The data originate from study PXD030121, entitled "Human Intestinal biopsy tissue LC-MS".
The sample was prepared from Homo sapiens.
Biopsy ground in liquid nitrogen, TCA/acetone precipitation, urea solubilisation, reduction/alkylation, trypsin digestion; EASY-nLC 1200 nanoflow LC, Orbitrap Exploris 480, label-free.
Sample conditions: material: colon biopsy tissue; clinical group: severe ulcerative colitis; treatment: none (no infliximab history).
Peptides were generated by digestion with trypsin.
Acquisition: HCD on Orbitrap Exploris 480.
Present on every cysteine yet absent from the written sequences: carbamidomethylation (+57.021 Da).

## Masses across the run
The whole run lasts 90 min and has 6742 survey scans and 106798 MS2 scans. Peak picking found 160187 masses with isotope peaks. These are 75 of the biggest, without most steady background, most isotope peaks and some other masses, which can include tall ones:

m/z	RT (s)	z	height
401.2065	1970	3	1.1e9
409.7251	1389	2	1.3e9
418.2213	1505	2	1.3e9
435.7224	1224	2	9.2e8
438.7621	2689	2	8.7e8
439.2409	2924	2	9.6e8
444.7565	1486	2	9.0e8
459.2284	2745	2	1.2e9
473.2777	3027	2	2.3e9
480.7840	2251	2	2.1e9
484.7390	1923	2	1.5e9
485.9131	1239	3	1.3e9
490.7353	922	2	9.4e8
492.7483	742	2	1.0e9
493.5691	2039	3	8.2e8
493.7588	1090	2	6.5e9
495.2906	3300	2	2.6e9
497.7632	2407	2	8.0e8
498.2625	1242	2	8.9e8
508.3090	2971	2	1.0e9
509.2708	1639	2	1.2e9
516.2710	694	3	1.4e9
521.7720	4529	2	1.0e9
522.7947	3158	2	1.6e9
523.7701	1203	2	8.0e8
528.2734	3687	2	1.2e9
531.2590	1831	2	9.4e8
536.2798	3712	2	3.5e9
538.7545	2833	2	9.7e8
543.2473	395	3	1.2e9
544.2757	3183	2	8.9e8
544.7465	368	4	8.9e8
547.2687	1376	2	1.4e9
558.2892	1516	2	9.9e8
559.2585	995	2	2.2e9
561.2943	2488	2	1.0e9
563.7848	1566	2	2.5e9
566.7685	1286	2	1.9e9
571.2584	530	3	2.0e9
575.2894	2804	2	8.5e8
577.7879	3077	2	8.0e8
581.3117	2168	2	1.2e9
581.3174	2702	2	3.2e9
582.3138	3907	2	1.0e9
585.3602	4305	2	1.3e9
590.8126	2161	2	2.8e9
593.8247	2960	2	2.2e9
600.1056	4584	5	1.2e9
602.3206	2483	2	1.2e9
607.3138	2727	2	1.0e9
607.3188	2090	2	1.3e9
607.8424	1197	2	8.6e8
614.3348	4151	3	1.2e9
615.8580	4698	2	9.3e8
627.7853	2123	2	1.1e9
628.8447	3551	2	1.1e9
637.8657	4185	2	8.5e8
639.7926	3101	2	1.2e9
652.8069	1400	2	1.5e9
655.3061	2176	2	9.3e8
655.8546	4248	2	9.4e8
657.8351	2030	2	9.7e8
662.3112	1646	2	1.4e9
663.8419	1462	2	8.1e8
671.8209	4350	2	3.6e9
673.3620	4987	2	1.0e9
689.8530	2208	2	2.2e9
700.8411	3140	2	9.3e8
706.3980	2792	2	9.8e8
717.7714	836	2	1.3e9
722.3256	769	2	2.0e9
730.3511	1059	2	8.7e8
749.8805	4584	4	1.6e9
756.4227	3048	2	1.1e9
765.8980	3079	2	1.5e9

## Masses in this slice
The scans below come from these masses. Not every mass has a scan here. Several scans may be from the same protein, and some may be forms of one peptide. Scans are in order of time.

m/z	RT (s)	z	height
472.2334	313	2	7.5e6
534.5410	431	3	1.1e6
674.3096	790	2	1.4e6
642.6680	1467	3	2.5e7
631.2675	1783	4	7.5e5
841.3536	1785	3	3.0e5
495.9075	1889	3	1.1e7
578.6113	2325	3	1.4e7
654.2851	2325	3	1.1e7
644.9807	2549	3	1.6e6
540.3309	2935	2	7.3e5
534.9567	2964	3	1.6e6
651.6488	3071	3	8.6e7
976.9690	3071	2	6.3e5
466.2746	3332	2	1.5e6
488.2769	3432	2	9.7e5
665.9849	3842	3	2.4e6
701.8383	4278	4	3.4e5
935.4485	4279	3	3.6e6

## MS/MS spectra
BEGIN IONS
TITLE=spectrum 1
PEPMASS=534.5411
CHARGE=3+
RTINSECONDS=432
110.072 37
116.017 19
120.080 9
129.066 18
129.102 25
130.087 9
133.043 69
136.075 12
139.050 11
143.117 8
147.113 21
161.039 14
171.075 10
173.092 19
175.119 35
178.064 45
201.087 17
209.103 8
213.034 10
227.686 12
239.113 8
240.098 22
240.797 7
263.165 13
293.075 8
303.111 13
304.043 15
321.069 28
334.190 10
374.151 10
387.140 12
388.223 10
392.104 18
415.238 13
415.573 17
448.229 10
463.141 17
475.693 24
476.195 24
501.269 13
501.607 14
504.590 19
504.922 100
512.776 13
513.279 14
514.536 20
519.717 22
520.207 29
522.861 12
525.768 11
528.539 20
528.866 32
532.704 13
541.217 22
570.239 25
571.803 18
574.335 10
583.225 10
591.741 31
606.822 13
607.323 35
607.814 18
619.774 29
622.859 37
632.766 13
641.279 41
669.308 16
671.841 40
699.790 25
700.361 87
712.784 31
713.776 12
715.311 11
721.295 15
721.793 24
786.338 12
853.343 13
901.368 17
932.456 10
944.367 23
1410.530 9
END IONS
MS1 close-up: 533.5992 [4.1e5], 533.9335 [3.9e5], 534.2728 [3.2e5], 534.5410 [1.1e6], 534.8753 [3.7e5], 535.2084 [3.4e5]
Matches:
* CCVTHDCCYK[Carbamyl]R (confidence 60%)
* something else (confidence 40%)
From: Phospholipase A2, membrane associated (PLA2G2A, P14555), if the peptide is right
Identified fragments: 133.043 -> a1 | 641.279 -> y9 2+ | 110.072 -> imm(H) | 175.119 -> y1 | 528.866 -> prec-NH3 3+ | 591.741 -> y8 2+ | 712.784 -> y10-NH3 2+ | 321.069 -> b2 | 721.793 -> y10 2+ iso1 | 944.367 -> y6 | 541.217 -> y7 2+ | 528.539 -> prec-H2O 3+ | 669.308 -> y4 | 721.295 -> y10 2+ | 632.766 -> y9-NH3 2+ | 532.704 -> y7-NH3 2+ | 387.140 -> b6 2+ | 136.075 -> imm(Y) | 583.225 -> y8-NH3 2+ | 293.075 -> a2

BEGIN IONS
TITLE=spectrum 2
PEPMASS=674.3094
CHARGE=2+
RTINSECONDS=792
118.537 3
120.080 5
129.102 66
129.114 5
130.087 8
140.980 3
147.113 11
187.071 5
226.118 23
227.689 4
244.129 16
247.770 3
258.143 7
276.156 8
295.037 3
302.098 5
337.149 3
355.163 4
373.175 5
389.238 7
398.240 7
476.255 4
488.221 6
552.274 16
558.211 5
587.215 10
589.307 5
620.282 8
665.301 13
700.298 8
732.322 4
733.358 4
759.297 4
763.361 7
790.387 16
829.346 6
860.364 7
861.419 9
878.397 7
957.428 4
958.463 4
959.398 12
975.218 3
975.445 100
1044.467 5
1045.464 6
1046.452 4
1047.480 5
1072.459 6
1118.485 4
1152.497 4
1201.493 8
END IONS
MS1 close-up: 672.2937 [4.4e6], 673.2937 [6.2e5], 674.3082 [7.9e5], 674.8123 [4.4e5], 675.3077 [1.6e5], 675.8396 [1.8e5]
Matches:
* KEDVNFQD[Dehydrated]NEK (confidence 60%)
* KED[Dehydrated]VNFQDNEK (confidence 15%)
* KE[Dehydrated]DVNFQDNEK (confidence 5%)
* something else (confidence 20%)
Localization is not certain.
From: Serine/threonine-protein phosphatase 6 regulatory ankyrin repeat subunit A (ANKRD28, O15084)
Identified fragments, assuming the first: 975.445 -> y8 | 129.102 -> y1-H2O | 665.301 -> prec-H2O 2+ | 147.113 -> y1 | 861.419 -> b7 | 276.156 -> y2 | 1201.493 -> b10 | 130.087 -> y1-NH3 | 258.143 -> b2 | 488.221 -> y8 2+ | 1072.459 -> b9 | 1045.464 -> a9 iso1 | 120.080 -> imm(F) | 373.175 -> b3 | 1044.467 -> a9 | 355.163 -> b3-H2O | 733.358 -> b6 | 957.428 -> y8-H2O

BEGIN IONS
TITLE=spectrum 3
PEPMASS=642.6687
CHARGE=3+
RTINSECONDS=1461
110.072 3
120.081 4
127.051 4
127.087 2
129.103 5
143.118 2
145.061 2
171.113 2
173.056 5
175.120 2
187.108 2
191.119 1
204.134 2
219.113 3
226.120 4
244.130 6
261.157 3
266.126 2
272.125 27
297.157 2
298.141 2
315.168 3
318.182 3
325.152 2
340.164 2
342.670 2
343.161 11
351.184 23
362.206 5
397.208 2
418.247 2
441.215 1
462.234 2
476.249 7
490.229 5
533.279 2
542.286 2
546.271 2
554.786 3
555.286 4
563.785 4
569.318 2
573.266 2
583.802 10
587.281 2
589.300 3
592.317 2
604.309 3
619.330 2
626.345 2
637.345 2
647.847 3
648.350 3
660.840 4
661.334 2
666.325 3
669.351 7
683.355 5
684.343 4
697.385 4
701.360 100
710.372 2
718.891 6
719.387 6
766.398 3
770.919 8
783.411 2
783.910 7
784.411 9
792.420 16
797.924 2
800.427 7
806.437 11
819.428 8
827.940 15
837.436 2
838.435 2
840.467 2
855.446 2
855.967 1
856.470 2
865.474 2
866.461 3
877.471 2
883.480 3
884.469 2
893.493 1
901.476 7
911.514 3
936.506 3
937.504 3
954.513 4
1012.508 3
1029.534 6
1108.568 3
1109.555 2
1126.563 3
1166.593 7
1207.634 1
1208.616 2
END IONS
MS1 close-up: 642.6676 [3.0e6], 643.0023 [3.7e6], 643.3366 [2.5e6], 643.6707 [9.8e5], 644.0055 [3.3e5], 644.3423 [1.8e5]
Matches:
* GDVAFVK[Carbamyl]HQTVPQNTGGK (confidence 90%)
From: Serotransferrin (TF, P02787)
Identified fragments: 701.360 -> y7 | 272.125 -> b3 | 351.184 -> y7 2+ | 792.420 -> y14 2+ | 827.940 -> y15 2+ | 343.161 -> b4 | 583.802 -> y11 2+ | 784.411 -> y14-NH3 2+ iso1 | 819.428 -> y15-NH3 2+ | 901.476 -> y9 | 783.910 -> y14-NH3 2+ | 800.427 -> y8 | 1166.593 -> y11 | 476.249 -> y5 | 669.351 -> y12 2+ | 719.387 -> y13 2+ iso1 | 1029.534 -> y10 | 718.891 -> y13 2+ | 244.130 -> a3 | 683.355 -> y7-H2O | 129.103 -> y1-H2O | 490.229 -> b5 | 173.056 -> b2 | 362.206 -> y4 | 120.081 -> imm(F) | 226.120 -> internal PQ | 555.286 -> b10-H2O 2+ iso1 | 660.840 -> y12-NH3 2+ | 563.785 -> b10 2+ | 1108.568 -> b10-H2O | 604.309 -> y6 | 554.786 -> b10-H2O 2+ | 315.168 -> a4 | 1012.508 -> y10-NH3 | 261.157 -> y3 | 1126.563 -> b10 | 589.300 -> b6 | 219.113 -> internal AF | 110.072 -> imm(H) | 318.182 -> internal VAF | 710.372 -> y13-NH3 2+ | 783.411 -> y8-NH3 | 187.108 -> y2-NH3 | 587.281 -> y6-NH3 | 266.126 -> internal HQ | 171.113 -> internal VA | 145.061 -> a2 | 462.234 -> a5 | 143.118 -> internal VA-CO | 204.134 -> y2 | 340.164 -> internal PQN | 418.247 -> internal FVK[Carbamyl] | 342.670 -> y7-NH3 2+ | 325.152 -> b4-H2O | 1208.616 -> b11-NH3 | 877.471 -> y16 2+ | 1207.634 -> b11-H2O | 191.119 -> internal AF-CO

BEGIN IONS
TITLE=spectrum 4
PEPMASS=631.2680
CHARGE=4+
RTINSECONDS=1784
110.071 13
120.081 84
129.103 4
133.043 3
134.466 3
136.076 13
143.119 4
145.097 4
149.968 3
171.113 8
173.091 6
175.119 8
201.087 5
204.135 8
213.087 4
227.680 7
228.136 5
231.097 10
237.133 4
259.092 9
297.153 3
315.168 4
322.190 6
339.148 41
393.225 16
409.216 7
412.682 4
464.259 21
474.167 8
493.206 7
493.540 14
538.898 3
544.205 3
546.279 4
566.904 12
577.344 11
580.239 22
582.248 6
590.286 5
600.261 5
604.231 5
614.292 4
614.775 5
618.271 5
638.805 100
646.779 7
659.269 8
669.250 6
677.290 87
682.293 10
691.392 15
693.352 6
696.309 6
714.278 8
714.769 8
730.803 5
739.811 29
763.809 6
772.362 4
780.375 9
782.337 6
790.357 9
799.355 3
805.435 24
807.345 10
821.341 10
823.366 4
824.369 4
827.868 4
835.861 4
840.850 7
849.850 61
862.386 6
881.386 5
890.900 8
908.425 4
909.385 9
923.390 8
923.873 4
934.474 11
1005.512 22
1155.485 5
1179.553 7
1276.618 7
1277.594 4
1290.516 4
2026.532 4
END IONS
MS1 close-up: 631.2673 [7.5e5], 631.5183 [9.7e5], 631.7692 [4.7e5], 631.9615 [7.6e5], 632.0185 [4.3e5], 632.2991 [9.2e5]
Matches:
* TAVHSEFMHDHADYGFPSCEGK (confidence 99%)
From: Glutathione reductase, mitochondrial (GSR, P00390)
Identified fragments: 677.290 -> y6 | 120.081 -> imm(F) | 849.850 -> b15 2+ | 339.148 -> y6 2+ | 739.811 -> b13 2+ | 580.239 -> y5 | 493.540 -> b13 3+ | 136.076 -> imm(Y) | 110.071 -> imm(H) | 566.904 -> b15 3+ | 807.345 -> y7-NH3 | 821.341 -> b14 2+ | 682.293 -> b12 2+ | 659.269 -> y6-H2O | 171.113 -> internal AV | 474.167 -> internal PSCE | 204.135 -> y2 | 923.390 -> b16 2+ | 840.850 -> b15-H2O 2+ | 409.216 -> b4 | 493.206 -> y4 | 646.779 -> b11 2+ | 173.091 -> b2 | 1155.485 -> b10 | 730.803 -> b13-H2O 2+ | 881.386 -> y8 | 145.097 -> a2 | 412.682 -> y7 2+ | 237.133 -> internal VH | 824.369 -> y7 | 129.103 -> y1-H2O | 772.362 -> b7 | 315.168 -> y3-H2O | 143.119 -> internal AV-CO | 133.043 -> imm(C(cam))

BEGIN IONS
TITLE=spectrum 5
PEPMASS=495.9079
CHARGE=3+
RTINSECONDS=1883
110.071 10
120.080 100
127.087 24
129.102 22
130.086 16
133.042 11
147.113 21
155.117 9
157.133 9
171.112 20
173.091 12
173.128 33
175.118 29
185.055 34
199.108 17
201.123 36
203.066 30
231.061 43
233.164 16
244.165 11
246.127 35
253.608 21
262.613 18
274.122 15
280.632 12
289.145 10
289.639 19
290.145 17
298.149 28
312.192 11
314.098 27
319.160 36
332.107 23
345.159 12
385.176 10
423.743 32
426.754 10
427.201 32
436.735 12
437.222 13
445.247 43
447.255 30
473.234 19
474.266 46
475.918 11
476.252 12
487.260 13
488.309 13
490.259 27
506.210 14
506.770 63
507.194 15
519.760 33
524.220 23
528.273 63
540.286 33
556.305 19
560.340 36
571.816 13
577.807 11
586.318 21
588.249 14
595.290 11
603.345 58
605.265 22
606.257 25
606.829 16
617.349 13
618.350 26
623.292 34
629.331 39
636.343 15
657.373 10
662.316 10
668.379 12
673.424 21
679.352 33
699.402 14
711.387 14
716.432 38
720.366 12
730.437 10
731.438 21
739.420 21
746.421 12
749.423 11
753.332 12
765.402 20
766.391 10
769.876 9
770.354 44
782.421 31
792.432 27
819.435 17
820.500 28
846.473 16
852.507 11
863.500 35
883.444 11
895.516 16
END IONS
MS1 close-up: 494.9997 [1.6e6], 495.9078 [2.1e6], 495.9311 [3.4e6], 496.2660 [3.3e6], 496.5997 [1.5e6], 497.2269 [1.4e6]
Matches:
* DDTVCLAK[Carbamyl]LHDR (confidence 85%)
* something else (confidence 15%)
From: Serotransferrin (TF, P02787)
Identified fragments: 528.273 -> y8 2+ | 231.061 -> b2 | 540.286 -> y4 | 519.760 -> y8-NH3 2+ | 427.201 -> y3 | 782.421 -> y6 | 203.066 -> a2 | 175.118 -> y1 | 314.098 -> b3-H2O | 332.107 -> b3 | 765.402 -> y6-NH3 | 290.145 -> y2 | 895.516 -> y7 | 711.387 -> y5 | 577.807 -> y9 2+ | 133.042 -> imm(C(cam)) | 110.071 -> imm(H)

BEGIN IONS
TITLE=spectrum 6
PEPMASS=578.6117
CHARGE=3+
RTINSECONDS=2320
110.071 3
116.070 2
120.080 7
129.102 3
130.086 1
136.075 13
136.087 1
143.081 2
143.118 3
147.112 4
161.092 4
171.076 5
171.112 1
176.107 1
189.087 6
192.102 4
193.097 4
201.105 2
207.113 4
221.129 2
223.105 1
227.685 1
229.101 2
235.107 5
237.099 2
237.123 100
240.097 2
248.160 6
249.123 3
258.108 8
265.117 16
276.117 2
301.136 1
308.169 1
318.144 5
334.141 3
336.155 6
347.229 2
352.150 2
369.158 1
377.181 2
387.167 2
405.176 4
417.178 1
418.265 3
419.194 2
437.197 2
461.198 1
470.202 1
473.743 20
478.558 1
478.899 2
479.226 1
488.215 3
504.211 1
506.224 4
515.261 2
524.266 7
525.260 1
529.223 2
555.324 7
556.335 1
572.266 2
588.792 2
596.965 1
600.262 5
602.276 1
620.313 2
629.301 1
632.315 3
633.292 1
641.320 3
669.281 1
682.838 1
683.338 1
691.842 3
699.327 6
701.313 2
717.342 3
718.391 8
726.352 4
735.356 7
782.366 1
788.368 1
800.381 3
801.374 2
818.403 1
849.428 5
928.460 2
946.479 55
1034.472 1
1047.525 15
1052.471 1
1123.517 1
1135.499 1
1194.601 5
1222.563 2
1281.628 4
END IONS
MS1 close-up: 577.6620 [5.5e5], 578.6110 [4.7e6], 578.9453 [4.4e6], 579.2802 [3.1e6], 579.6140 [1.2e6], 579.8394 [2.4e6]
Matches:
* TYSTSFTPMYHAVTK (confidence 99%)
From: Glutathione reductase, mitochondrial (GSR, P00390)
Identified fragments: 237.123 -> a2 | 946.479 -> y8 | 473.743 -> y8 2+ | 265.117 -> b2 | 1047.525 -> y9 | 136.075 -> imm(Y) | 258.108 -> internal STS-H2O | 718.391 -> y6 | 555.324 -> y5 | 524.266 -> y9 2+ | 735.356 -> y13 2+ | 120.080 -> imm(F) | 248.160 -> y2 | 189.087 -> internal ST | 336.155 -> internal TSF | 699.327 -> internal PMYHAV | 849.428 -> y7 | 235.107 -> internal SF | 1194.601 -> y10 | 318.144 -> internal TSF-H2O | 600.262 -> internal PMYHA | 171.076 -> internal ST-H2O | 1281.628 -> y11 | 161.092 -> internal ST-CO | 147.112 -> y1 | 207.113 -> internal SF-CO | 726.352 -> y13-H2O 2+ | 418.265 -> y4 | 129.102 -> y1-H2O | 641.320 -> y11 2+ | 249.123 -> internal FT | 632.315 -> y11-H2O 2+ | 143.118 -> internal AV-CO | 110.071 -> imm(H) | 691.842 -> y12 2+ | 334.141 -> b3-H2O | 221.129 -> internal FT-CO | 515.261 -> y9-H2O 2+ | 352.150 -> b3 | 588.792 -> y10-H2O 2+ | 928.460 -> y8-H2O | 276.117 -> internal STS | 529.223 -> internal PMYH | 347.229 -> y3 | 116.070 -> y2-NH3 2+ | 229.101 -> internal PM | 201.105 -> internal PM-CO | 130.086 -> y1-NH3 | 683.338 -> y12-H2O 2+ iso1 | 669.281 -> b6-H2O | 171.112 -> internal AV | 682.838 -> y12-H2O 2+ | 308.169 -> internal HAV

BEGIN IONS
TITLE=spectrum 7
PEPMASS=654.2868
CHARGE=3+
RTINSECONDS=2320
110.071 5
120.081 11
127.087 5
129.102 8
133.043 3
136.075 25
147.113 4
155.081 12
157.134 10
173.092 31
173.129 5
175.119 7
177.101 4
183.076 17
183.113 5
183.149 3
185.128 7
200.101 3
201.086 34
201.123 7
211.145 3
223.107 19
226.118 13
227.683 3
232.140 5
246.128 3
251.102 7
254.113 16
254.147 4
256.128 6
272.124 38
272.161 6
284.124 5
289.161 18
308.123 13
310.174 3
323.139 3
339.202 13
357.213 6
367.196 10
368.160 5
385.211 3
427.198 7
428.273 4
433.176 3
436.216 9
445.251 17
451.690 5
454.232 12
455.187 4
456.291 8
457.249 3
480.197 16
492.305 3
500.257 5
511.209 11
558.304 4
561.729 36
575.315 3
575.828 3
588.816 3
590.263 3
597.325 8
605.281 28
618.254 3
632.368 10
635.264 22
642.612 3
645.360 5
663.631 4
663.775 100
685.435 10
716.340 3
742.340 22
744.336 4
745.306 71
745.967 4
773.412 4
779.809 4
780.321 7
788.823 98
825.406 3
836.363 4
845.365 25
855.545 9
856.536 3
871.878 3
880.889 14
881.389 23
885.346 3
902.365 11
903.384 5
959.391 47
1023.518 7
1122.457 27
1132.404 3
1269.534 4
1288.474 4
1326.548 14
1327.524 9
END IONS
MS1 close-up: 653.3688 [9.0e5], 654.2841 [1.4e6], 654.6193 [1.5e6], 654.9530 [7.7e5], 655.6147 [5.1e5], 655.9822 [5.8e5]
Matches:
* EAALSYGFYGCHCGVGGR (confidence 99%)
From: Phospholipase A2, membrane associated (PLA2G2A, P14555)
Identified fragments: 663.775 -> y12 2+ | 788.823 -> y14 2+ | 745.306 -> y13 2+ | 959.391 -> y9 | 272.124 -> b3 | 561.729 -> y10 2+ | 201.086 -> b2 | 173.092 -> a2 | 605.281 -> y6 | 1122.457 -> y10 | 136.075 -> imm(Y) | 845.365 -> y15 2+ | 881.389 -> y16 2+ iso1 | 635.264 -> y11 2+ | 742.340 -> y7 | 223.107 -> internal SY-CO | 289.161 -> y3 | 445.251 -> y5 | 183.076 -> b2-H2O | 480.197 -> y9 2+ | 254.113 -> b3-H2O | 1326.548 -> y12 | 880.889 -> y16 2+ | 308.123 -> internal SYG | 454.232 -> b5-H2O | 902.365 -> y8 | 120.081 -> imm(F) | 157.134 -> internal AL-CO | 367.196 -> b4-H2O | 175.119 -> y1 | 251.102 -> internal SY | 201.123 -> internal LS | 185.128 -> internal AL | 272.161 -> internal ALS | 357.213 -> a4 | 173.129 -> internal LS-CO | 368.160 -> internal YGF | 451.690 -> y8 2+ | 110.071 -> imm(H) | 232.140 -> y2 | 183.113 -> internal LS-H2O | 779.809 -> y14-H2O 2+ | 1269.534 -> y11 | 836.363 -> y15-H2O 2+ | 385.211 -> b4 | 871.878 -> y16-H2O 2+ | 133.043 -> imm(C(cam)) | 885.346 -> y8-NH3

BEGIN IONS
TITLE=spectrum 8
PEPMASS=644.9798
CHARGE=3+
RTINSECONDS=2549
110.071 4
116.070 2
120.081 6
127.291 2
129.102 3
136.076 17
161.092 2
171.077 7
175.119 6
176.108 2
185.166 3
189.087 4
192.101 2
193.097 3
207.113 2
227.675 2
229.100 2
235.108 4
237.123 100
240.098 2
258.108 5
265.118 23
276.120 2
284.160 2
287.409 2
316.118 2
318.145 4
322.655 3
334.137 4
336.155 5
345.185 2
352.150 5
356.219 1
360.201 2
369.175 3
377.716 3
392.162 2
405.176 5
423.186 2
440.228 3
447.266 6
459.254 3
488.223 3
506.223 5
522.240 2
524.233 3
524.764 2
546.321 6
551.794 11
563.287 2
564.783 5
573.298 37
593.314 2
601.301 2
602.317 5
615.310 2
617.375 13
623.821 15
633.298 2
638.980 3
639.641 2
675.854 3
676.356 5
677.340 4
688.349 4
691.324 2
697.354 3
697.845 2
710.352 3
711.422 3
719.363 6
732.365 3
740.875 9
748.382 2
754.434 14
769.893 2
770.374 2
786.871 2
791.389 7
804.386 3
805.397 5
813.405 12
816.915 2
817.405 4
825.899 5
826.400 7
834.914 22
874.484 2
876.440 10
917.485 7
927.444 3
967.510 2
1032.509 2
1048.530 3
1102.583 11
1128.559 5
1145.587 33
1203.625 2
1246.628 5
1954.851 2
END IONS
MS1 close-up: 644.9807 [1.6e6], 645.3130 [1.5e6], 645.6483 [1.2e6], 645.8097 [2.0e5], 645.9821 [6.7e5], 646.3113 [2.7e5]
Against scan 6, this peptide measures about 199.10 Da heavier. The peaks in common include scan 6's b2 and b3. Moved by the same mass: that scan's y2 to 447.266 (y3 here), y4 to 617.375 (y5 here), y5 to 754.434 (y6 here), y6 to 917.485 (y7 here), y7 to 1048.530 (y8 here).
Matches:
* TYSTSFTPMYHAVTK[Carbamyl]R (confidence 85%)
* something else (confidence 15%)
From: Glutathione reductase, mitochondrial (GSR, P00390)
Identified fragments: 237.123 -> a2 | 573.298 -> y9 2+ | 1145.587 -> y9 | 265.118 -> b2 | 834.914 -> y14 2+ | 136.076 -> imm(Y) | 623.821 -> y10 2+ | 754.434 -> y6 | 617.375 -> y5 | 740.875 -> y12 2+ | 826.400 -> y14-NH3 2+ | 791.389 -> y13 2+ | 171.077 -> internal ST-H2O | 917.485 -> y7 | 175.119 -> y1 | 447.266 -> y3 | 120.081 -> imm(F) | 825.899 -> y14-H2O 2+ | 1128.559 -> y9-NH3 | 564.783 -> y9-NH3 2+ | 336.155 -> internal TSF | 352.150 -> b3 | 1246.628 -> y10 | 258.108 -> internal STS-H2O | 110.071 -> imm(H) | 318.145 -> internal TSF-H2O | 688.349 -> y11-H2O 2+ | 334.137 -> b3-H2O | 189.087 -> internal ST | 235.108 -> internal SF | 732.365 -> y12-NH3 2+ | 377.716 -> y6 2+ | 638.980 -> prec-H2O 3+ | 697.354 -> y11 2+ | 459.254 -> y7 2+ | 1048.530 -> y8 | 207.113 -> internal SF-CO | 524.764 -> y8 2+ | 392.162 -> internal PMY | 276.120 -> internal STS | 161.092 -> internal ST-CO | 229.100 -> internal PM | 615.310 -> y10-NH3 2+ | 423.186 -> internal STSF

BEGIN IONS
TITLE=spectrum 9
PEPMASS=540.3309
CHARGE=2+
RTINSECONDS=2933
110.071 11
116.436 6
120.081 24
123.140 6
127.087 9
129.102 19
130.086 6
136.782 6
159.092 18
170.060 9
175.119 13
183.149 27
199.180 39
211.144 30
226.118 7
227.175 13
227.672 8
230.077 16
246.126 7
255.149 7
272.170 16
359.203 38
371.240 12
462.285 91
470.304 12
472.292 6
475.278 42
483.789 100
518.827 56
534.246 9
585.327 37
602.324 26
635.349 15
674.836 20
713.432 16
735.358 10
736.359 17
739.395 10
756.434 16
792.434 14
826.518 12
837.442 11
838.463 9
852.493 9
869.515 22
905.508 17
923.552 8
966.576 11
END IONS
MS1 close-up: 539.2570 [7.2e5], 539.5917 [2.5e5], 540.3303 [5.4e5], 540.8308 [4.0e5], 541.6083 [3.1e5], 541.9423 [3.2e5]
Matches:
* IPLK[Carbamyl]DVVPR (confidence 90%)
From: Tyrosine-protein kinase CSK (CSK, P41240)
Identified fragments: 483.789 -> y8 2+ | 475.278 -> y8-NH3 2+ | 585.327 -> y5 | 211.144 -> b2 | 183.149 -> a2 | 869.515 -> y7 | 756.434 -> y6 | 272.170 -> y2 | 175.119 -> y1 | 470.304 -> y4 | 371.240 -> y3 | 966.576 -> y8 | 852.493 -> y7-NH3 | 255.149 -> y2-NH3

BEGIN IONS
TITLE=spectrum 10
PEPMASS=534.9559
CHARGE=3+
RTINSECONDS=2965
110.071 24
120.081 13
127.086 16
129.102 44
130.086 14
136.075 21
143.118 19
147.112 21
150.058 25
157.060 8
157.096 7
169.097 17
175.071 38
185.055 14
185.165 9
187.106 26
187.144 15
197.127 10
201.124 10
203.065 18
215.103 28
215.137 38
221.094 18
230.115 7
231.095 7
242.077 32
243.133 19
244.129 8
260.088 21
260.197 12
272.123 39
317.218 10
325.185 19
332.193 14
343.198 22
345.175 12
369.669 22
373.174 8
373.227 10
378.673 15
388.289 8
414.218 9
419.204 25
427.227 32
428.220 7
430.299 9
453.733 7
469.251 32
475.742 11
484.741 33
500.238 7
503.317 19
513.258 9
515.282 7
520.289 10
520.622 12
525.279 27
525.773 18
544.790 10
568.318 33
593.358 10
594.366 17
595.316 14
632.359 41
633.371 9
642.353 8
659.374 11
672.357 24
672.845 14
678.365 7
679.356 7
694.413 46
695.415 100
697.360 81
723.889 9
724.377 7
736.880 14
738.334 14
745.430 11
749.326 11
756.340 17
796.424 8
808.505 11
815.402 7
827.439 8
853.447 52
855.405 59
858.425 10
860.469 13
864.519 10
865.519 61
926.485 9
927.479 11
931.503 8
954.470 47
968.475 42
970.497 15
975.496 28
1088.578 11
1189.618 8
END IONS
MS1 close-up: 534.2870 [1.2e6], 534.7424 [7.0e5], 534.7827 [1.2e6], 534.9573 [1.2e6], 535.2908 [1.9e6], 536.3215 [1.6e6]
Matches:
* [Carbamyl]-LEKTIDDLEDKLK (confidence 65%)
* LEK[Carbamyl]TIDDLEDKLK (confidence 25%)
Localization is not certain.
From: Isoform 2 of Tropomyosin alpha-3 chain (TPM3, P06753-2)
Identified fragments, assuming the first: 954.470 -> b8-NH3 | 129.102 -> a1 | 632.359 -> y5 | 975.496 -> y8 | 147.112 -> y1 | 503.317 -> y4 | 130.086 -> y1-NH3 | 595.316 -> y10 2+ | 860.469 -> y7 | 260.197 -> y2 | 1088.578 -> y9 | 659.374 -> y11 2+ | 858.425 -> b7 | 373.227 -> y6 2+ | 544.790 -> y9 2+ | 723.889 -> y12 2+ | 1189.618 -> y10 | 388.289 -> y3 | 157.096 -> b1 | 515.282 -> b4

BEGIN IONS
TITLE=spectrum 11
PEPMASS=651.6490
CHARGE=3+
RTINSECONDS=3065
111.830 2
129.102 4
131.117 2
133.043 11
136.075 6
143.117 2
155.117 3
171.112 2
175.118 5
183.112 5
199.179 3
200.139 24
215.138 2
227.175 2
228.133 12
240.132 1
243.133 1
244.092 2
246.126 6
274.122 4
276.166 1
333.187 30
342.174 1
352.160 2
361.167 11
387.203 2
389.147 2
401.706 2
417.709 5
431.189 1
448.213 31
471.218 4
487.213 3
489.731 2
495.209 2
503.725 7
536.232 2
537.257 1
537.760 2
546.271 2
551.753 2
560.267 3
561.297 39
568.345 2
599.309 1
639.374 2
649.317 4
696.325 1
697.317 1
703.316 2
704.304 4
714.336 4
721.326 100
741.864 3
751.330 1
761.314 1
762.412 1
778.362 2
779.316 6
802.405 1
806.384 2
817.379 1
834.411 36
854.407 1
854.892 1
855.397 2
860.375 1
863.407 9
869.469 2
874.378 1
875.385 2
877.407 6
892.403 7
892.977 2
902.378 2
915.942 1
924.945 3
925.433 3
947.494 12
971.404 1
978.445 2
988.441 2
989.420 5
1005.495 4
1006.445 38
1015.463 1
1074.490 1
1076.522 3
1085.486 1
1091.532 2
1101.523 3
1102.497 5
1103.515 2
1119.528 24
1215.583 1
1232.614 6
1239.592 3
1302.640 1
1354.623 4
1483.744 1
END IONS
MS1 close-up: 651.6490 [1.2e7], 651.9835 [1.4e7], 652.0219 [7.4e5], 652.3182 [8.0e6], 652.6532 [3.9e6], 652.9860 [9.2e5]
Matches:
* NLNEKDYELLCLDGTR (confidence 99%)
From: Serotransferrin (TF, P02787)
Identified fragments: 721.326 -> y6 | 561.297 -> y5 | 1006.445 -> b8 | 834.411 -> y7 | 448.213 -> y4 | 333.187 -> y3 | 200.139 -> a2 | 1119.528 -> b9 | 947.494 -> y8 | 228.133 -> b2 | 133.043 -> imm(C(cam)) | 361.167 -> y6 2+ | 863.407 -> y14 2+ | 503.725 -> b8 2+ | 136.075 -> imm(Y) | 1232.614 -> b10 | 246.126 -> internal LC-CO | 877.407 -> b7 | 1102.497 -> b9-NH3 | 989.420 -> b8-NH3 | 417.709 -> y7 2+ | 175.118 -> y1 | 274.122 -> internal LC | 714.336 -> b6 | 471.218 -> b4 | 1354.623 -> y11 | 704.304 -> y6-NH3 | 199.179 -> internal LL-CO | 1101.523 -> b9-H2O | 487.213 -> internal NEKD | 560.267 -> b9 2+ | 741.864 -> y12 2+ | 1239.592 -> y10 | 215.138 -> internal EL-CO | 352.160 -> y6-H2O 2+ | 978.445 -> a8 | 389.147 -> internal CLD | 988.441 -> b8-H2O | 806.384 -> y13 2+ | 536.232 -> internal EKDY | 703.316 -> y6-H2O | 244.092 -> internal NE | 387.203 -> internal LLC | 1091.532 -> a9 | 227.175 -> internal LL | 495.209 -> b8-NH3 2+ | 855.397 -> y14-NH3 2+ iso1 | 551.753 -> b9-NH3 2+ | 431.189 -> y4-NH3 | 697.317 -> b6-NH3 | 342.174 -> b3 | 854.892 -> y14-NH3 2+ | 243.133 -> internal EL | 276.166 -> y2 | 854.407 -> y14-H2O 2+ | 1215.583 -> b10-NH3 | 860.375 -> b7-NH3 | 817.379 -> y7-NH3 | 599.309 -> b5 | 696.325 -> b6-H2O

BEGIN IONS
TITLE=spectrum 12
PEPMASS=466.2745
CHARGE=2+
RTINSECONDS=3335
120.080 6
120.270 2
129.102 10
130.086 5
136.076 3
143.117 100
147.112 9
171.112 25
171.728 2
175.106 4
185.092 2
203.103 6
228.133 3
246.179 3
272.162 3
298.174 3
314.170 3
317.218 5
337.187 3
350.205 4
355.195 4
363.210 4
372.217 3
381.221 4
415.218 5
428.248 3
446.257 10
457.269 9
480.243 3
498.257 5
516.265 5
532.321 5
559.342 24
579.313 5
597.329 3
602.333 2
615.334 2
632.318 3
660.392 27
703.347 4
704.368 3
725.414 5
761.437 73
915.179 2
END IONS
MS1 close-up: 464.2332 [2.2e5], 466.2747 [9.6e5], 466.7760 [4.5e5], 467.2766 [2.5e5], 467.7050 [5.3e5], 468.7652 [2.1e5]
Matches:
* GITTIEAVK (confidence 99%)
From: Isoform 2 of Tropomyosin alpha-3 chain (TPM3, P06753-2) (or a close relative)
Identified fragments: 143.117 -> a2 | 761.437 -> y7 | 660.392 -> y6 | 171.112 -> b2 | 559.342 -> y5 | 446.257 -> y4 | 129.102 -> y1-H2O | 147.112 -> y1 | 457.269 -> prec-H2O 2+ | 203.103 -> internal TT | 130.086 -> y1-NH3 | 317.218 -> y3 | 415.218 -> internal TIEA | 175.106 -> internal TT-CO | 355.195 -> b4-H2O | 381.221 -> y7 2+ | 272.162 -> b3 | 246.179 -> y2 | 314.170 -> internal IEA | 372.217 -> y7-H2O 2+ | 428.248 -> y4-H2O | 597.329 -> b6-H2O | 185.092 -> internal TT-H2O | 615.334 -> b6

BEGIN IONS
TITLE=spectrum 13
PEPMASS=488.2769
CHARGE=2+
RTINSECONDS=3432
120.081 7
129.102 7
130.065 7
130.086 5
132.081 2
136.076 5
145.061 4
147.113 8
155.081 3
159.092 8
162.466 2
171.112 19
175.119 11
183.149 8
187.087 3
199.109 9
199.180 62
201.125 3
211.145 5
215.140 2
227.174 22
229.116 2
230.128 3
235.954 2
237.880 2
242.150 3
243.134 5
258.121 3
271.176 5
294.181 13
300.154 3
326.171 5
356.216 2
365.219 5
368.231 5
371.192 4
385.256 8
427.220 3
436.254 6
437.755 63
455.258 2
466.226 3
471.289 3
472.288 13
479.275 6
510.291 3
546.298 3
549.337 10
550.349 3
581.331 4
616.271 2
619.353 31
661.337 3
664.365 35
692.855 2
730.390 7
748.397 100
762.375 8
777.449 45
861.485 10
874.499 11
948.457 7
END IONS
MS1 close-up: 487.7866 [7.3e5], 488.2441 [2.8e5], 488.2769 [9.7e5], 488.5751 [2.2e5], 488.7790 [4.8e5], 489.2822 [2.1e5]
Matches:
* TPLDLAAFK (confidence 99%)
From: Serine/threonine-protein phosphatase 6 regulatory ankyrin repeat subunit A (ANKRD28, O15084)
Identified fragments: 437.755 -> y8 2+ | 777.449 -> y7 | 664.365 -> y6 | 171.112 -> a2 | 294.181 -> y2 | 874.499 -> y8 | 549.337 -> y5 | 199.109 -> b2 | 147.113 -> y1 | 129.102 -> y1-H2O | 120.081 -> imm(F) | 436.254 -> y4 | 479.275 -> prec-H2O 2+ | 365.219 -> y3 | 130.086 -> y1-NH3 | 326.171 -> internal PLD | 581.331 -> internal PLDLAA | 371.192 -> internal DLAA | 300.154 -> internal DLA | 510.291 -> internal PLDLA | 427.220 -> b4

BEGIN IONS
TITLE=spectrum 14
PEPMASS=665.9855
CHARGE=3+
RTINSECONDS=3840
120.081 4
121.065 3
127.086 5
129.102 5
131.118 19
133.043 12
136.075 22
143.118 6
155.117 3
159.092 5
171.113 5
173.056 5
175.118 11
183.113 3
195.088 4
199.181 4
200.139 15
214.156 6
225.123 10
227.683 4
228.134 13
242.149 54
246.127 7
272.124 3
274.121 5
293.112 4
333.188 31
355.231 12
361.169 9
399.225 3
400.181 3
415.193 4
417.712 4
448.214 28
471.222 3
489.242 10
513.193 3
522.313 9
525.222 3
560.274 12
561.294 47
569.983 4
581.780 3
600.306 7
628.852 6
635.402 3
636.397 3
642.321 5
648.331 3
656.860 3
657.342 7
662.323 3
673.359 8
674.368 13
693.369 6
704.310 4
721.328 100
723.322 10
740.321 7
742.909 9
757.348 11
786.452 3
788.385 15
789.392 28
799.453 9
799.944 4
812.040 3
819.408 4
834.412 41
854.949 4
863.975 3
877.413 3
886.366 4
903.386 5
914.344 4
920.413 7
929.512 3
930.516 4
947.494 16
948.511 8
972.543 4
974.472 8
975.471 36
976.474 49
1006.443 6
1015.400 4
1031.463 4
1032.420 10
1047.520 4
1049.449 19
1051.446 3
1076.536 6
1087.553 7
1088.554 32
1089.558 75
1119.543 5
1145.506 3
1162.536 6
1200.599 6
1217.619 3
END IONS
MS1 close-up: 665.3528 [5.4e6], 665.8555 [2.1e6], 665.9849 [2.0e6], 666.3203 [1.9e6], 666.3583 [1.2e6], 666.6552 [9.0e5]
Compared with scan 11, this peptide measures about 43.01 Da heavier. The peaks in common include scan 11's y3, y4, y5, y6, y6 2+, y7, y7 2+ and y8. Moved by the same mass, divided by the ion's charge: that scan's b5 to 642.321, b6 to 757.348, b7 to 920.413, b8 to 1049.449, b8 2+ to 525.222.
Matches:
* NLNEK[Carbamyl]DYELLCLDGTR (confidence 90%)
From: Serotransferrin (TF, P02787)
Identified fragments: 721.328 -> y6 | 561.294 -> y5 | 834.412 -> y7 | 333.188 -> y3 | 448.214 -> y4 | 136.075 -> imm(Y) | 1049.449 -> b8 | 947.494 -> y8 | 200.139 -> a2 | 228.134 -> b2 | 133.043 -> imm(C(cam)) | 757.348 -> b6 | 175.118 -> y1 | 1032.420 -> b8-NH3 | 361.169 -> y6 2+ | 920.413 -> b7 | 740.321 -> b6-NH3 | 1162.536 -> b9 | 1076.536 -> y9 | 903.386 -> b7-NH3 | 642.321 -> b5 | 417.712 -> y7 2+ | 704.310 -> y6-NH3 | 415.193 -> internal NEK[Carbamyl] | 1145.506 -> b9-NH3 | 471.222 -> b4 | 581.780 -> b9 2+ | 525.222 -> b8 2+

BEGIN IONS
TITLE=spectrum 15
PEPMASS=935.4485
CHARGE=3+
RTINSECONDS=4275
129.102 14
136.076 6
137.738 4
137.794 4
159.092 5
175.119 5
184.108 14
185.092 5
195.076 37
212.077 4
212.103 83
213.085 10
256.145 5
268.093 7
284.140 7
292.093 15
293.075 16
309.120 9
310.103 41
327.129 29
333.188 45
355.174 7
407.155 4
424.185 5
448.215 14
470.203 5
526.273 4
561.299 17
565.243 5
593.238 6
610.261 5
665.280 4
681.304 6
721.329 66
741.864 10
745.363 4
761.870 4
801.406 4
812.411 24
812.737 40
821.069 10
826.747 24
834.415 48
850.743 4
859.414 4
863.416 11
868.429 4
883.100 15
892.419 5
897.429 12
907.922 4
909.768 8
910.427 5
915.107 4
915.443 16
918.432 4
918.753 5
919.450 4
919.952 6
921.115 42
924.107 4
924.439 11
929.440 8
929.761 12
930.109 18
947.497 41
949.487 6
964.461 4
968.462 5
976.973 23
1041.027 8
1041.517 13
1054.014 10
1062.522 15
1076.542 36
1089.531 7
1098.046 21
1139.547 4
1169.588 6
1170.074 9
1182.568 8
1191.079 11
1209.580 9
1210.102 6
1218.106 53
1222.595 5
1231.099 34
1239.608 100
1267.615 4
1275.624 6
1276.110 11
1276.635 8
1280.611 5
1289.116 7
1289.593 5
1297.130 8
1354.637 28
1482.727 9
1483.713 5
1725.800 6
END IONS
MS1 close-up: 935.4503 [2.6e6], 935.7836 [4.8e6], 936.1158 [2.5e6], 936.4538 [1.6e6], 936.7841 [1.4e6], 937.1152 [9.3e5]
Against scan 14, this peptide measures about 808.39 Da heavier. The peaks in common include scan 14's y1, y3, y4, y5, y6, y7, y8 and y9.
Matches:
* NPDPWAK[Carbamyl]NLNEKDYELLCLDGTR (confidence 90%)
From: Serotransferrin (TF, P02787)
Identified fragments: 1239.608 -> y10 | 212.103 -> b2 | 721.329 -> y6 | 834.415 -> y7 | 333.188 -> y3 | 310.103 -> b3-NH3 | 947.497 -> y8 | 195.076 -> b2-NH3 | 1076.542 -> y9 | 1231.099 -> y20-NH3 2+ | 327.129 -> b3 | 1354.637 -> y11 | 826.747 -> y20 3+ | 976.973 -> y16 2+ | 1098.046 -> y18 2+ | 561.299 -> y5 | 1062.522 -> y17 2+ | 448.215 -> y4 | 184.108 -> a2 | 897.429 -> y22 3+ | 863.416 -> y14 2+ | 1191.079 -> y19 2+ | 1054.014 -> y17-NH3 2+ | 741.864 -> y12 2+ | 309.120 -> b3-H2O | 1170.074 -> b19-H2O 2+ | 1482.727 -> y12 | 1182.568 -> y19-NH3 2+ | 1297.130 -> y21 2+ | 1089.531 -> y18-NH3 2+ | 284.140 -> internal PW | 355.174 -> internal PWA | 919.952 -> y15 2+ | 136.076 -> imm(Y) | 593.238 -> b5-NH3 | 681.304 -> b6 | 1725.800 -> y14 | 610.261 -> b5 | 424.185 -> b4 | 159.092 -> imm(W) | 968.462 -> y16-NH3 2+ | 175.119 -> y1 | 470.203 -> internal DPWA | 256.145 -> internal PW-CO | 407.155 -> b4-NH3

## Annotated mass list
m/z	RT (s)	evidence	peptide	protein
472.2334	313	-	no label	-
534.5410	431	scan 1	CCVTHDCCYK[Carbamyl]R (uncertain)	PLA2G2A, if the peptide is right
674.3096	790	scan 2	KEDVNFQD[Dehydrated]NEK (site uncertain)	ANKRD28
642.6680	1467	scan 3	GDVAFVK[Carbamyl]HQTVPQNTGGK	TF
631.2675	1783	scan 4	TAVHSEFMHDHADYGFPSCEGK	GSR
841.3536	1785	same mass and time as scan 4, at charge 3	TAVHSEFMHDHADYGFPSCEGK	GSR
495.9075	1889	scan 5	DDTVCLAK[Carbamyl]LHDR	TF
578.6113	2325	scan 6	TYSTSFTPMYHAVTK	GSR
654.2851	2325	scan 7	EAALSYGFYGCHCGVGGR	PLA2G2A
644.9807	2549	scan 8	TYSTSFTPMYHAVTK[Carbamyl]R	GSR
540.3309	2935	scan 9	IPLK[Carbamyl]DVVPR	CSK
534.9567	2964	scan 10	[Carbamyl]-LEKTIDDLEDKLK (site uncertain)	TPM3
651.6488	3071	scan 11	NLNEKDYELLCLDGTR	TF
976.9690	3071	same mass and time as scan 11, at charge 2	NLNEKDYELLCLDGTR	TF
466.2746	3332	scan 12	GITTIEAVK	TPM3 (or a close relative)
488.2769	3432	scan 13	TPLDLAAFK	ANKRD28
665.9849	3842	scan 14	NLNEK[Carbamyl]DYELLCLDGTR	TF
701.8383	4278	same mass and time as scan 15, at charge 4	NPDPWAK[Carbamyl]NLNEKDYELLCLDGTR	TF
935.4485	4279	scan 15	NPDPWAK[Carbamyl]NLNEKDYELLCLDGTR	TF

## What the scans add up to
- Scans 2 and 13: 2 peptides of Serine/threonine-protein phosphatase 6 regulatory ankyrin repeat subunit A (ANKRD28, O15084). These scans cover residues 31-41 and 585-593 of its 1053 residues.
- Scans 3, 5, 11, 14 and 15: 4 peptides of Serotransferrin (TF, P02787). These scans cover residues 547-587 and 652-663 of its 698 residues.
- Scans 4, 6 and 8: 3 peptides of Glutathione reductase, mitochondrial (GSR, P00390). These scans cover residues 116-137 and 442-457 of its 522 residues.
- Scans 10 and 12: 2 peptides of Isoform 2 of Tropomyosin alpha-3 chain (TPM3, P06753-2). These scans cover residues 3-11 and 213-225 of its 248 residues. 1 of the peptides could also come from a close relative.